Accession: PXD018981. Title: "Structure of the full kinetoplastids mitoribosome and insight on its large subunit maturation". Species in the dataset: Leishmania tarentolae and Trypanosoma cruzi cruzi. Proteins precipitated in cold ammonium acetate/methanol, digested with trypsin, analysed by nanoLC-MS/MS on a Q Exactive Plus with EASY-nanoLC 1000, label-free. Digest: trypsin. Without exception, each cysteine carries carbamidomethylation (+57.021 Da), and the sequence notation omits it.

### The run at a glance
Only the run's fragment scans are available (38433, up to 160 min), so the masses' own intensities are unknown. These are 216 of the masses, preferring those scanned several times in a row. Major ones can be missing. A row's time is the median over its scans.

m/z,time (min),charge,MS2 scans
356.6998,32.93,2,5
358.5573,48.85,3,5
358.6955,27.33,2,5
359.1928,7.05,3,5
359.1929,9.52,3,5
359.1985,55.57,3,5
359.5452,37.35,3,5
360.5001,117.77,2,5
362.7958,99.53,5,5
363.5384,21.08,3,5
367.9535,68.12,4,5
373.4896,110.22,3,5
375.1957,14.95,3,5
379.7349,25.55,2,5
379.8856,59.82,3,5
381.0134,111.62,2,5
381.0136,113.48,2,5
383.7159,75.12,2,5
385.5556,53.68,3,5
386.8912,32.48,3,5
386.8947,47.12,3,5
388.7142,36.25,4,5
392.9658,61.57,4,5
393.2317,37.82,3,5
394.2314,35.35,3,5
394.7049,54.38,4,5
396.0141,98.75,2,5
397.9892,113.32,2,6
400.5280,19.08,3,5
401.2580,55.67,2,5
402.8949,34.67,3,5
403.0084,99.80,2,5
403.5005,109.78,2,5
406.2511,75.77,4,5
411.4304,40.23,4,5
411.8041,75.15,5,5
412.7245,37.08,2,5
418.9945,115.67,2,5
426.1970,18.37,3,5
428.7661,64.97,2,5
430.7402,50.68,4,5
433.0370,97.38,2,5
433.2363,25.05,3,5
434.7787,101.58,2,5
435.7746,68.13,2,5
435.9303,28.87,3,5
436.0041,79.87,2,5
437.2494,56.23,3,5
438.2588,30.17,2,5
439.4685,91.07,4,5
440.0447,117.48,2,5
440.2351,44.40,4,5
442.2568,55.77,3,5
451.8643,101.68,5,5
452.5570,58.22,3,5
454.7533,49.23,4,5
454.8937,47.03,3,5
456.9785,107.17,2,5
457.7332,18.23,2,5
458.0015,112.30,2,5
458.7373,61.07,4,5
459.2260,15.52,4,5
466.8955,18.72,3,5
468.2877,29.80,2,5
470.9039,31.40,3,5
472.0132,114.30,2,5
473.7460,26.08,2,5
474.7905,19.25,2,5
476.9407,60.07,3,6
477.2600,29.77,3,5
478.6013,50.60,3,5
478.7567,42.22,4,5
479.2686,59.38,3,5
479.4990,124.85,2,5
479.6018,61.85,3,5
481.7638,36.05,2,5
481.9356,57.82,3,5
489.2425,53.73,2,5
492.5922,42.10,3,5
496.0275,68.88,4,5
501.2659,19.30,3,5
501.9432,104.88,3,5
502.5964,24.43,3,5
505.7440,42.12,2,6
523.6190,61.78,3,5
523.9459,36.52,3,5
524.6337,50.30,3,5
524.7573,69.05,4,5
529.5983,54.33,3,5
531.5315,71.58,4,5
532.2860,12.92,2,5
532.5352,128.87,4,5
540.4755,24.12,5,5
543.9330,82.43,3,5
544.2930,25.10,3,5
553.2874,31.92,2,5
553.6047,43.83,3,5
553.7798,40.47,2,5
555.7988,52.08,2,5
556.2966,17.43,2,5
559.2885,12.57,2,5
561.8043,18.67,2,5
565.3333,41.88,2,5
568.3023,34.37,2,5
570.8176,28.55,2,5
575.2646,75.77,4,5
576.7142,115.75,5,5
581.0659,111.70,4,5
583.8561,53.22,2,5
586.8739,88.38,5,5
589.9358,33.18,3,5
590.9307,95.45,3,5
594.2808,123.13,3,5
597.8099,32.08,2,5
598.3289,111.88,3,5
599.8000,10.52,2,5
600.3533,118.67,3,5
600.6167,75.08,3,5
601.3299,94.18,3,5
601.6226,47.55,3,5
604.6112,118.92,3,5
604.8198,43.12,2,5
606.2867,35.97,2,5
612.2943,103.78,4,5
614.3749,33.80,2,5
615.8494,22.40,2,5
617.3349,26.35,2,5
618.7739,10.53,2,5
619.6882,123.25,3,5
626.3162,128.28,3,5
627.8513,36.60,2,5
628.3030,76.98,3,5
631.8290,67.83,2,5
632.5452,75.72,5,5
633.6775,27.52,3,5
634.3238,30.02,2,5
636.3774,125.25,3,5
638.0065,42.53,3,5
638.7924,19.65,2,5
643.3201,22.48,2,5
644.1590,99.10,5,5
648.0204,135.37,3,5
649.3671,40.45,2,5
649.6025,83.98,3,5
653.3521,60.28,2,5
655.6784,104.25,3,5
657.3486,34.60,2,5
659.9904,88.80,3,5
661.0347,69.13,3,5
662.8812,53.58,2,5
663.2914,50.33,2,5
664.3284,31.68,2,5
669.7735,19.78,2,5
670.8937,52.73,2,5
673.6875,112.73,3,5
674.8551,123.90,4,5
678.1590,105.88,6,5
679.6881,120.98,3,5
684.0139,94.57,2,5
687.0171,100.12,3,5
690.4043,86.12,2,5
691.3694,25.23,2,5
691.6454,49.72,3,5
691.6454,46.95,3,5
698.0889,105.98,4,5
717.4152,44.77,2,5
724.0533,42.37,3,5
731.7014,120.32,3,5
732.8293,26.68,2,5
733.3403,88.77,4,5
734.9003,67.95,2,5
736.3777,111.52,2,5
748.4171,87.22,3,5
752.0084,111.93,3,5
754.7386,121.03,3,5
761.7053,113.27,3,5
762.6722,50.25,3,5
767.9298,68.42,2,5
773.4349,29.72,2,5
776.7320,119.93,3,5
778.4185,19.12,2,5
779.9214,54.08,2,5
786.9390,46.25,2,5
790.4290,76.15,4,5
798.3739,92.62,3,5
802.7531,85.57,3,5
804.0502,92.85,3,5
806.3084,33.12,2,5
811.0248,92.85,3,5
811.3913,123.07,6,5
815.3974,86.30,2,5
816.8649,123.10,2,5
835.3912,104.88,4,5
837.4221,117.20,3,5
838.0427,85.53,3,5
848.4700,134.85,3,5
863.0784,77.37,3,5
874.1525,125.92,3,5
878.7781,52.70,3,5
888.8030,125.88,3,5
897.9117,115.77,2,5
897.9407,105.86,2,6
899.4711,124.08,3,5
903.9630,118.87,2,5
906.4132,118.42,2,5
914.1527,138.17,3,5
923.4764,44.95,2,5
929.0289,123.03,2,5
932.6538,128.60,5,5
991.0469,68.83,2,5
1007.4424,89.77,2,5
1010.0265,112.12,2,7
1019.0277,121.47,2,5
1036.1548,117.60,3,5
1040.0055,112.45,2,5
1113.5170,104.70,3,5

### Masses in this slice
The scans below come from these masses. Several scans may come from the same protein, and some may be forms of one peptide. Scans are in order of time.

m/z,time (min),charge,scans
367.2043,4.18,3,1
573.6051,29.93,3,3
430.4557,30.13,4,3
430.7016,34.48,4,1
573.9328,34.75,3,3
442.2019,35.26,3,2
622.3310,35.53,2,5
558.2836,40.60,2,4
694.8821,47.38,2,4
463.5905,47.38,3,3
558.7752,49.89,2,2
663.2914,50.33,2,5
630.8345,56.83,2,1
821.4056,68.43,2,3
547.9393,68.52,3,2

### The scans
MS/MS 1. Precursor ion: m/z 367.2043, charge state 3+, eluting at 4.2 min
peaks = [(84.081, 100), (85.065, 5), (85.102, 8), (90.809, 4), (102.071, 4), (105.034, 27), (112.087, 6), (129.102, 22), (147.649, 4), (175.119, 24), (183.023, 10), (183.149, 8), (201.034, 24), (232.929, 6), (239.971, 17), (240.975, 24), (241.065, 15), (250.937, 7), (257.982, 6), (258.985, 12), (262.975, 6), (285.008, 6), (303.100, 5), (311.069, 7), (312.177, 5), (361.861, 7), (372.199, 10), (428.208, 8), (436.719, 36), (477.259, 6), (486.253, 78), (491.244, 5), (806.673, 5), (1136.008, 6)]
Ions assigned: 175.12 (y1 +R), 312.18 (y2 +H), 372.20 (y6²⁺), 436.72 (y7²⁺ +E), 486.25 (y8²⁺ +V), 428.21 (y7-NH3²⁺), 84.08 (imm(K-NH3)), 112.09 (imm(R-NH3))
Proposed peptide: KVESSRTHR
Confidence in the match: very strong, 99%
Other candidates: -

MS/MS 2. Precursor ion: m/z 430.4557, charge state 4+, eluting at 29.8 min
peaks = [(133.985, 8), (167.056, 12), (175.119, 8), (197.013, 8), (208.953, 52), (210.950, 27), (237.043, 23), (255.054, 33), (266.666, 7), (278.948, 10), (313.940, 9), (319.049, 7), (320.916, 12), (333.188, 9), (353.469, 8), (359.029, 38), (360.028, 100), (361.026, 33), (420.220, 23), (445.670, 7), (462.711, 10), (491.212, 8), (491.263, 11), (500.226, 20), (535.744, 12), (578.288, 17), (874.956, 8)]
Ions assigned: 175.12 (y1 +R), 333.19 (y3 +AS), 420.22 (y4 +S), 491.26 (y5 +A), 578.29 (y6 +S), 500.23 (b10²⁺), 535.74 (b11²⁺ +A), 462.71 (b9-H2O²⁺)
Proposed peptide: THRNAGSMSGAASASASR
Confidence in the match: strong, 90%
Other candidates: -

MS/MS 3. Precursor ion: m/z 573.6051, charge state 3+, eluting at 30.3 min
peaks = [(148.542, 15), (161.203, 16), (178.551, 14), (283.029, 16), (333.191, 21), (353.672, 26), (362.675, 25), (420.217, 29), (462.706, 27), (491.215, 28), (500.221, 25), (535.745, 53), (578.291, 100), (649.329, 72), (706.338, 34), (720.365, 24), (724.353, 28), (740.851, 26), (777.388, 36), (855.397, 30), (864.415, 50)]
Same neutral mass as scan 2, at another charge and at about the same time. Recurring here: scan 2's b10²⁺, b11²⁺, y3, y4 and y6.
Ions assigned: 333.19 (y3 +ASR), 420.22 (y4 +S), 578.29 (y6 +SA), 649.33 (y7 +A), 720.37 (y8 +A), 777.39 (y9 +G), 864.42 (y10 +S), 740.85 (y16²⁺), 724.35 (b7), 362.68 (b7²⁺), 855.40 (b8 +M), 500.22 (b10²⁺ +SG), 535.75 (b11²⁺ +A), 706.34 (b7-H2O), 353.67 (b7-H2O²⁺), 462.71 (b9-H2O²⁺), 491.22 (b10-H2O²⁺)
Proposed peptide: THRNAGSMSGAASASASR
Confidence in the match: very strong, 99%
Other candidates: -

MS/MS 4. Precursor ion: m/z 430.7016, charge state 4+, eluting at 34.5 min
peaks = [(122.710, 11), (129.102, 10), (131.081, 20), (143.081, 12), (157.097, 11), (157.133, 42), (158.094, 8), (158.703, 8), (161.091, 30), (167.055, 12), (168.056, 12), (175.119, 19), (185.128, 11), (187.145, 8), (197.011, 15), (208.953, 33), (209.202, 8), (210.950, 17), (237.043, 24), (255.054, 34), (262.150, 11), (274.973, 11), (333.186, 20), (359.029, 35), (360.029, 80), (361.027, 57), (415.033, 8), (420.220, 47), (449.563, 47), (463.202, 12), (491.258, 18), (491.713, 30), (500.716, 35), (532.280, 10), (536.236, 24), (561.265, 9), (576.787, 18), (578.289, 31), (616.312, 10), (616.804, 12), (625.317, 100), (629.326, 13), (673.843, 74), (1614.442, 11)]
Relative to scan 2, the neutral mass is about 0.98 Da heavier. The peaks in common include scan 2's y1, y3, y4, y5 and y6. Moved by the same mass, divided by the ion's charge: scan 2's b10²⁺ to 500.72, b11²⁺ to 536.24.
Ions assigned: 175.12 (y1 +R), 262.15 (y2 +S), 333.19 (y3 +A), 420.22 (y4 +S), 491.26 (y5 +A), 578.29 (y6 +S), 500.72 (b10²⁺), 536.24 (b11²⁺ +A), 463.20 (b15³⁺), 158.09 (y1-NH3), 561.27 (y6-NH3), 491.71 (b10-H2O²⁺)
Proposed peptide: THRN(deam)AGSMSGAASASASR
Confidence in the match: moderate, 75%
Other candidates: -

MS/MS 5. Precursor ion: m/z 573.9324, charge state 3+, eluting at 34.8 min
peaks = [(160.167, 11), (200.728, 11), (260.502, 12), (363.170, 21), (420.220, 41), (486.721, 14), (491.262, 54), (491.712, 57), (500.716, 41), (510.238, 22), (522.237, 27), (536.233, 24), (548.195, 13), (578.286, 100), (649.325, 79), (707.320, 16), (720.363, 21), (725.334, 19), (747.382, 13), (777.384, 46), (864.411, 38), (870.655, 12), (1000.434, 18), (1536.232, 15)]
Relative to scan 2, the neutral mass is about 0.98 Da heavier. Shared peaks include scan 2's y4, y5 and y6. Moved by the same mass, divided by the ion's charge: that scan's b10²⁺ to 500.72, b11²⁺ to 536.23.
Ions assigned: 420.22 (y4), 491.26 (y5 +A), 578.29 (y6 +S), 649.33 (y7 +A), 720.36 (y8 +A), 777.38 (y9 +G), 864.41 (y10 +S), 510.24 (b4), 725.33 (b7 +AGS), 363.17 (b7²⁺), 1000.43 (b10 +MSG), 500.72 (b10²⁺), 536.23 (b11²⁺ +A), 707.32 (b7-H2O), 491.71 (b10-H2O²⁺)
Proposed peptide: THRN(deam)AGSMSGAASASASR
Confidence in the match: strong, 85%
Other candidates: THR(cit)NAGSMSGAASASASR [very weak, 10%]
The doubt is over which residue is modified.

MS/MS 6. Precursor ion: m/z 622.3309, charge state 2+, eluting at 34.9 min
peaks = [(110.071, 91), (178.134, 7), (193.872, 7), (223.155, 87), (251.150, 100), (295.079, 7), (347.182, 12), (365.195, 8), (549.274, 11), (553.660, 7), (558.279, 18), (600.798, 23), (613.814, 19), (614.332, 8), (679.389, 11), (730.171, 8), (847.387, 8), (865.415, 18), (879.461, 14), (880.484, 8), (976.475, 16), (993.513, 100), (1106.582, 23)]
Ions assigned: 679.39 (y5), 879.46 (y7 +AE), 993.51 (y8 +N), 1106.58 (y9 +L), 251.15 (b2 +HL), 365.20 (b3 +N), 549.27 (b9²⁺), 976.48 (y8-NH3), 347.18 (b3-H2O), 223.16 (a2), 613.81 (precursor-NH3²⁺), 110.07 (imm(H))
Proposed peptide: HLNAEYVNRK
Confidence in the match: very strong, 99%
Other candidates: -

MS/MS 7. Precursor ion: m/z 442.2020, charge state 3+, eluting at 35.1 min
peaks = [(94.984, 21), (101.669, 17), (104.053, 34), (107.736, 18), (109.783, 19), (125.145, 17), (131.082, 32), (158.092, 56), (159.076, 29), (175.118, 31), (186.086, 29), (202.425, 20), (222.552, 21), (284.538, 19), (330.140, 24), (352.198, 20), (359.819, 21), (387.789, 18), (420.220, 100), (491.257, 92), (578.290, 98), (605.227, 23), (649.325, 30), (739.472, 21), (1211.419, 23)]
Relative to scan 3, the neutral mass is about 394.21 Da lighter. The peaks in common include scan 3's y4, y6 and y7. Moved by the same mass: scan 3's b7 to 330.14 (b4 here).
Ions assigned: 175.12 (y1 +R), 420.22 (y4 +SAS), 491.26 (y5 +A), 578.29 (y6 +S), 649.33 (y7 +A), 186.09 (b2 +NA), 330.14 (b4 +GS), 605.23 (b7 +MSG), 158.09 (a2), 131.08 (int AS-CO), 159.08 (int AS), 104.05 (imm(M))
Proposed peptide: NAGSMSGAASASASR
Confidence in the match: very strong, 99%
Other candidates: -

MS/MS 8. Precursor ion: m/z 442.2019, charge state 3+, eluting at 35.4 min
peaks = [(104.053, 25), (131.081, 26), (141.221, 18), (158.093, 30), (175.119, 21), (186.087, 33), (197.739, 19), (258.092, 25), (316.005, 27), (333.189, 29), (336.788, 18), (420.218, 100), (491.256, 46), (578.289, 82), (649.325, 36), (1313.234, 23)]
Same precursor as scan 7 and at about the same time. The peaks in common include that scan's b2, y1, y4, y5, y6 and y7.
Ions assigned: 175.12 (y1 +R), 333.19 (y3 +AS), 420.22 (y4 +S), 491.26 (y5 +A), 578.29 (y6 +S), 649.33 (y7 +A), 186.09 (b2 +NA), 158.09 (a2), 104.05 (imm(M))
Proposed peptide: NAGSMSGAASASASR
Confidence in the match: very strong, 99%
Other candidates: -

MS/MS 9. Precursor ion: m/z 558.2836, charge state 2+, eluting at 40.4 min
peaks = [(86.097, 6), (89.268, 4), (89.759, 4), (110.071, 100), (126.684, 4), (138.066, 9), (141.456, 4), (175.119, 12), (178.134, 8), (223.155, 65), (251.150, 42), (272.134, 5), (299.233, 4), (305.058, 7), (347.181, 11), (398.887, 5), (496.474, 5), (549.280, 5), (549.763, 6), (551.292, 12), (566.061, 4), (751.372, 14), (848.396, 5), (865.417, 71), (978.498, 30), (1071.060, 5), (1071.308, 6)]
Against scan 6, the neutral mass is about 128.09 Da lighter. Recurring here: that scan's b2. Shifted by that mass: scan 6's y5 to 551.29 (y4 here), y7 to 751.37 (y6 here), y8 to 865.42 (y7 here), y9 to 978.50 (y8 here).
Ions assigned: 175.12 (y1 +R), 551.29 (y4 +YVN), 751.37 (y6 +AE), 865.42 (y7 +N), 978.50 (y8 +L), 251.15 (b2 +HL), 272.13 (y2-NH3), 848.40 (y7-NH3), 347.18 (b3-H2O), 223.16 (a2), 549.28 (precursor-H2O²⁺), 86.10 (imm(L/I)), 110.07 (imm(H))
Proposed peptide: HLNAEYVNR
Confidence in the match: very strong, 99%
Other candidates: -

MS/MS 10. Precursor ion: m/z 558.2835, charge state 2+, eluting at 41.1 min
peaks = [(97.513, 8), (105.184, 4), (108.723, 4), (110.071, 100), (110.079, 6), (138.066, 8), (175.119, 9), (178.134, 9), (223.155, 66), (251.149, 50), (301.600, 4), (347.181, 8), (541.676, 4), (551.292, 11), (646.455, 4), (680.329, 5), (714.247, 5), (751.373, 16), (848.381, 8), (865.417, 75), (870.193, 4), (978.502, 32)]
Same precursor as scan 9. The peaks in common include scan 9's b2, y1, y4, y6, y7 and y8.
Ions assigned: 175.12 (y1 +R), 551.29 (y4 +YVN), 680.33 (y5 +E), 751.37 (y6 +A), 865.42 (y7 +N), 978.50 (y8 +L), 251.15 (b2 +HL), 848.38 (y7-NH3), 347.18 (b3-H2O), 223.16 (a2), 110.07 (imm(H))
Proposed peptide: HLNAEYVNR
Confidence in the match: very strong, 99%
Other candidates: -

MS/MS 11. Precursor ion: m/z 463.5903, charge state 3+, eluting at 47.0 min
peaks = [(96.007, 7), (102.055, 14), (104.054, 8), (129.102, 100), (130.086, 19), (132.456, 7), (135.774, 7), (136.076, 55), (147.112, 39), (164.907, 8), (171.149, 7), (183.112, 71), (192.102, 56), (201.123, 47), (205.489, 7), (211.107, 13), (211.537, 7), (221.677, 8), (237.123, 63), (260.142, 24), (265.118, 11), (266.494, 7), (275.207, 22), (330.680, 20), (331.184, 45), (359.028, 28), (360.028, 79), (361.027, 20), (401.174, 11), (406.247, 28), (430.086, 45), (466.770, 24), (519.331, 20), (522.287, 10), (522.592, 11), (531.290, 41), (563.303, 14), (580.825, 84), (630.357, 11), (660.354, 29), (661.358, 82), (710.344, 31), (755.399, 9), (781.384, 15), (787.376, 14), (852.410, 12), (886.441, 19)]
Ions assigned: 147.11 (y1 +K), 275.21 (y2 +K), 406.25 (y3 +M), 519.33 (y4 +L), 466.77 (y8²⁺), 531.29 (y9²⁺ +E), 580.83 (y10²⁺ +V), 630.36 (y11²⁺ +V), 129.10 (y1-H2O), 130.09 (y1-NH3), 522.29 (y9-H2O²⁺), 211.11 (b2-H2O), 710.34 (b6-H2O), 781.38 (b7-H2O), 852.41 (b8-H2O), 102.06 (a1), 201.12 (a2), 401.17 (int ERD), 104.05 (imm(M))
Proposed peptide: EVVERDAALMKK
Confidence in the match: very strong, 99%
Other candidates: -

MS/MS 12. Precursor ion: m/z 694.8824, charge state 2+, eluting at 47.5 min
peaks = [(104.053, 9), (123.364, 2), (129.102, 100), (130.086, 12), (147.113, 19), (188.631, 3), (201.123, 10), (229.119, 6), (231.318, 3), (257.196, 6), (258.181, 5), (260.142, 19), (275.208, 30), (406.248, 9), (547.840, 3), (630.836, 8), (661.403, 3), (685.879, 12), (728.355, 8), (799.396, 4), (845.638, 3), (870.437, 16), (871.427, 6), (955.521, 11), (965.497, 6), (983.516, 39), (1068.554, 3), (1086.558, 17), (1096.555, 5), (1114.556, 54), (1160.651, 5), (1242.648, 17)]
Same neutral mass as scan 11, in a different charge state. Recurring here: scan 11's y1, y2 and y3.
Ions assigned: 147.11 (y1 +K), 275.21 (y2 +K), 406.25 (y3 +M), 661.40 (y6 +AAL), 1160.65 (y10), 229.12 (b2 +EV), 728.36 (b6), 799.40 (b7 +A), 870.44 (b8 +A), 983.52 (b9 +L), 1114.56 (b10 +M), 1242.65 (b11 +K), 129.10 (y1-H2O), 130.09 (y1-NH3), 257.20 (y2-H2O), 258.18 (y2-NH3), 965.50 (b9-H2O), 1096.56 (b10-H2O), 201.12 (a2), 955.52 (a9), 1086.56 (a10), 685.88 (precursor-H2O²⁺), 260.14 (int MK), 104.05 (imm(M))
Proposed peptide: EVVERDAALMKK
Confidence in the match: very strong, 99%
Other candidates: -

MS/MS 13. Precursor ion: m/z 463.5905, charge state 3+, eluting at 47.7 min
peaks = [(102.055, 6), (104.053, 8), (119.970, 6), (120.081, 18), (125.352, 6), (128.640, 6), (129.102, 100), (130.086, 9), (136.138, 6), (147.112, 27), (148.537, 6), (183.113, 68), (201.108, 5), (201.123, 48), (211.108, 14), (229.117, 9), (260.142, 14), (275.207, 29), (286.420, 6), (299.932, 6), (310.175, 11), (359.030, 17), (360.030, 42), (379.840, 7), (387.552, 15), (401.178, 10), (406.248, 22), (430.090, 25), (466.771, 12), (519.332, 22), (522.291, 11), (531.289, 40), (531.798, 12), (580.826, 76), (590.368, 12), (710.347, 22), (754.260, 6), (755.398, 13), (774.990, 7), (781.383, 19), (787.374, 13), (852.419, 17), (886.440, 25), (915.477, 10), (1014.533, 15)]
Same neutral mass as scan 12, at another charge and at about the same time. The peaks in common include scan 12's b2, y1, y2 and y3.
Ions assigned: 147.11 (y1 +K), 275.21 (y2 +K), 406.25 (y3 +M), 519.33 (y4 +L), 590.37 (y5 +A), 466.77 (y8²⁺ +RDA), 531.29 (y9²⁺ +E), 580.83 (y10²⁺ +V), 387.55 (y10³⁺), 229.12 (b2 +EV), 129.10 (y1-H2O), 130.09 (y1-NH3), 522.29 (y9-H2O²⁺), 211.11 (b2-H2O), 310.18 (b3-H2O), 710.35 (b6-H2O), 781.38 (b7-H2O), 852.42 (b8-H2O), 102.06 (a1), 201.12 (a2), 260.14 (int MK), 401.18 (int ERD), 104.05 (imm(M))
Proposed peptide: EVVERDAALMKK
Confidence in the match: very strong, 99%
Other candidates: -

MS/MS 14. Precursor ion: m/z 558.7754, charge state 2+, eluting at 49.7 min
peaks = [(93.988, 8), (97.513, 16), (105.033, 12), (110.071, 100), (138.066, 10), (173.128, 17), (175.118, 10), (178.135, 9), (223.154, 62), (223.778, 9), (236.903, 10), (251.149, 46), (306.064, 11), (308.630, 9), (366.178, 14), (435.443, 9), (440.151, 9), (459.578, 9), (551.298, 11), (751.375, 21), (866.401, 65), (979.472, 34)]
Against scan 9, the neutral mass is about 0.98 Da heavier. Recurring here: scan 9's b2, y1, y4 and y6. Shifted by that mass: that scan's y7 to 866.40, y8 to 979.47.
Ions assigned: 175.12 (y1 +R), 551.30 (y4 +YVN), 751.38 (y6 +AE), 866.40 (y7 +N(deam)), 979.47 (y8 +L), 251.15 (b2 +HL), 366.18 (b3 +N(deam)), 223.15 (a2), 110.07 (imm(H))
Proposed peptide: HLN(deam)AEYVNR
Confidence in the match: very strong, 99%
Other candidates: -

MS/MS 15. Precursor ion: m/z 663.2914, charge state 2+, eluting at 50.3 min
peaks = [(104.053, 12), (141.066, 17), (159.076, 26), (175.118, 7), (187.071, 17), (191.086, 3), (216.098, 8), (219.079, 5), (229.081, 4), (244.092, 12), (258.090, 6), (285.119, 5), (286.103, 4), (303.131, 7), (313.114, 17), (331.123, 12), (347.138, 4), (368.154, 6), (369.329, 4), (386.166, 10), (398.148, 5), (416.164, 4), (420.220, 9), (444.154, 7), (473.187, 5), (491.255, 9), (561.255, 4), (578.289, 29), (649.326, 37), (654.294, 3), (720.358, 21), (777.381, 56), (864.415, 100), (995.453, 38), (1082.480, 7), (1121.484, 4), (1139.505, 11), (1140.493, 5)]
Relative to scan 7, the neutral mass is about 0.98 Da heavier. The peaks in common include scan 7's y1, y4, y5, y6 and y7. Moved by the same mass: scan 7's b2 to 187.07, b4 to 331.12.
Ions assigned: 175.12 (y1 +R), 420.22 (y4 +SAS), 491.26 (y5 +A), 578.29 (y6 +S), 649.33 (y7 +A), 720.36 (y8 +A), 777.38 (y9 +G), 864.42 (y10 +S), 995.45 (y11 +M), 1082.48 (y12 +S), 1139.51 (y13 +G), 187.07 (b2 +N(deam)A), 244.09 (b3 +G), 331.12 (b4 +S), 561.26 (y6-NH3), 1121.48 (y13-H2O), 313.11 (b4-H2O), 444.15 (b5-H2O), 159.08 (a2), 216.10 (a3), 303.13 (a4), 191.09 (int SM-CO), 219.08 (int SM), 347.14 (int AGSM), 104.05 (imm(M))
Proposed peptide: N(deam)AGSMSGAASASASR
Confidence in the match: very strong, 98%
Other candidates: -

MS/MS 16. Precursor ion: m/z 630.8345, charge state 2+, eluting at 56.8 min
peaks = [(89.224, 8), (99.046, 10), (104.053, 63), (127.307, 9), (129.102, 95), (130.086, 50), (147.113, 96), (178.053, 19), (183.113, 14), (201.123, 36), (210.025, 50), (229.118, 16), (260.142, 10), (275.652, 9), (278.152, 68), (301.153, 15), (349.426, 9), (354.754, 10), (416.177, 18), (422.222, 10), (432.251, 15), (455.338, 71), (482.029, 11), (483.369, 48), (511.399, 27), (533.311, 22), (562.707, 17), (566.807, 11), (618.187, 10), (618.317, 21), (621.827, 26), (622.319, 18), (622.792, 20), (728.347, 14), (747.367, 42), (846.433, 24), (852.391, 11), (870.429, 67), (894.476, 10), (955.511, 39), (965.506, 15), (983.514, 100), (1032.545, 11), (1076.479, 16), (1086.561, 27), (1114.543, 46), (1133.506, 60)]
Against scan 13, the neutral mass is about 128.10 Da lighter. The peaks in common include scan 13's b2 and y1. Shifted by that mass: scan 13's y3 to 278.15 (y2 here).
Ions assigned: 147.11 (y1 +K), 278.15 (y2 +M), 533.31 (y5 +AAL), 1032.55 (y9), 229.12 (b2 +EV), 728.35 (b6), 870.43 (b8 +AA), 983.51 (b9 +L), 1114.54 (b10 +M), 129.10 (y1-H2O), 130.09 (y1-NH3), 260.14 (y2-H2O), 965.51 (b9-H2O), 201.12 (a2), 1086.56 (a10), 621.83 (precursor-H2O²⁺), 622.32 (precursor-NH3²⁺), 104.05 (imm(M))
Proposed peptide: EVVERDAALMK
Confidence in the match: very strong, 99%
Other candidates: -
Probable second peptide in the scan: KGDDVEADLSGR, charge 2, m/z 631.30; its peaks: 416.18 (b4), 618.32 (y6), 846.43 (y8), 1076.48 (y10), 1133.51 (y11)

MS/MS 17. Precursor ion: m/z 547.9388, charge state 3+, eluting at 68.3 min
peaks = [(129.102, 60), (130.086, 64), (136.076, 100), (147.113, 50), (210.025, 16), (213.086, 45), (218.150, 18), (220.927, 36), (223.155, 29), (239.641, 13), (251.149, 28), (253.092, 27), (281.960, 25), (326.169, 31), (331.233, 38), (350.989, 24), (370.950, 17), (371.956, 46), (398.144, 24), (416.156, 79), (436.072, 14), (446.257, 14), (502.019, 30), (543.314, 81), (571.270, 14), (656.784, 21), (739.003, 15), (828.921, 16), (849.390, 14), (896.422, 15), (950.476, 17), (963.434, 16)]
Ions assigned: 147.11 (y1 +K), 218.15 (y2 +A), 331.23 (y3 +I), 446.26 (y4 +D), 543.31 (y5 +P), 416.16 (b3 +YDH), 129.10 (y1-H2O), 130.09 (y1-NH3), 398.14 (b3-H2O), 213.09 (int PD), 223.16 (int HL-CO), 251.15 (int HL), 253.09 (int DH), 326.17 (int PDI), 136.08 (imm(Y))
Proposed peptide: YDHLYGVNHPDIAK
Confidence in the match: strong, 90%
Other candidates: -

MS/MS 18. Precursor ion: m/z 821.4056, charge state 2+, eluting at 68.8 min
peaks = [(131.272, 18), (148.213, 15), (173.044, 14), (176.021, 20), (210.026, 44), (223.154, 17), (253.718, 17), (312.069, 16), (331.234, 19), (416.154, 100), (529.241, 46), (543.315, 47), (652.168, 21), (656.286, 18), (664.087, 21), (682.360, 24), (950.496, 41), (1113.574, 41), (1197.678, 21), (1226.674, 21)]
The same neutral mass as scan 17, at another charge and at about the same time. Recurring here: scan 17's b3, y3 and y5.
Ions assigned: 331.23 (y3 +IAK), 543.32 (y5 +PD), 950.50 (y9), 1113.57 (y10 +Y), 1226.67 (y11 +L), 682.36 (y12²⁺ +H), 416.15 (b3 +YDH), 529.24 (b4 +L), 656.29 (b11²⁺)
Proposed peptide: YDHLYGVNHPDIAK
Confidence in the match: strong, 90%
Other candidates: -

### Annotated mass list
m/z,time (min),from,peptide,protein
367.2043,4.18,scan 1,KVESSRTHR,Uncharacterized protein (A0A7J6Y4Y3)
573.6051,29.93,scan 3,THRNAGSMSGAASASASR,Uncharacterized protein (A0A7J6Y4Y3)
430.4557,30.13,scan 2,THRNAGSMSGAASASASR,Uncharacterized protein (A0A7J6Y4Y3)
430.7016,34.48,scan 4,THRN(deam)AGSMSGAASASASR (uncertain),"Uncharacterized protein (A0A7J6Y4Y3), if the peptide is right"
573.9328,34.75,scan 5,THRN(deam)AGSMSGAASASASR (site uncertain),Uncharacterized protein (A0A7J6Y4Y3)
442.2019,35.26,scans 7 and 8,NAGSMSGAASASASR,Uncharacterized protein (A0A7J6Y4Y3)
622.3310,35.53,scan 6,HLNAEYVNRK,Uncharacterized protein (A0A7J6Y4Y3)
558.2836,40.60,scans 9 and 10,HLNAEYVNR,Uncharacterized protein (A0A7J6Y4Y3)
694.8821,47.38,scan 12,EVVERDAALMKK,Uncharacterized protein (A0A7J6Y4Y3)
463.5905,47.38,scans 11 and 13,EVVERDAALMKK,Uncharacterized protein (A0A7J6Y4Y3)
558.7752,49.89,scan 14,HLN(deam)AEYVNR,Uncharacterized protein (A0A7J6Y4Y3)
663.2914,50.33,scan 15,N(deam)AGSMSGAASASASR,Uncharacterized protein (A0A7J6Y4Y3)
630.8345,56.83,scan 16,EVVERDAALMK,Uncharacterized protein (A0A7J6Y4Y3)
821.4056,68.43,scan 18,YDHLYGVNHPDIAK,Uncharacterized protein (A0A7J6Y4Y3)
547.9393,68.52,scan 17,YDHLYGVNHPDIAK,Uncharacterized protein (A0A7J6Y4Y3)

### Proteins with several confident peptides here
- Scans 1, 2, 3, 5, 6, 7, 8, 9, 10, 11, 12, 13, 14, 15, 16, 17 and 18: 8 peptides of Uncharacterized protein (ECC02_005518, A0A7J6Y4Y3, Trypanosoma cruzi). These scans cover residues 507-520, 526-547 and 558-581 of its 581 residues. Scan 4 may belong here too.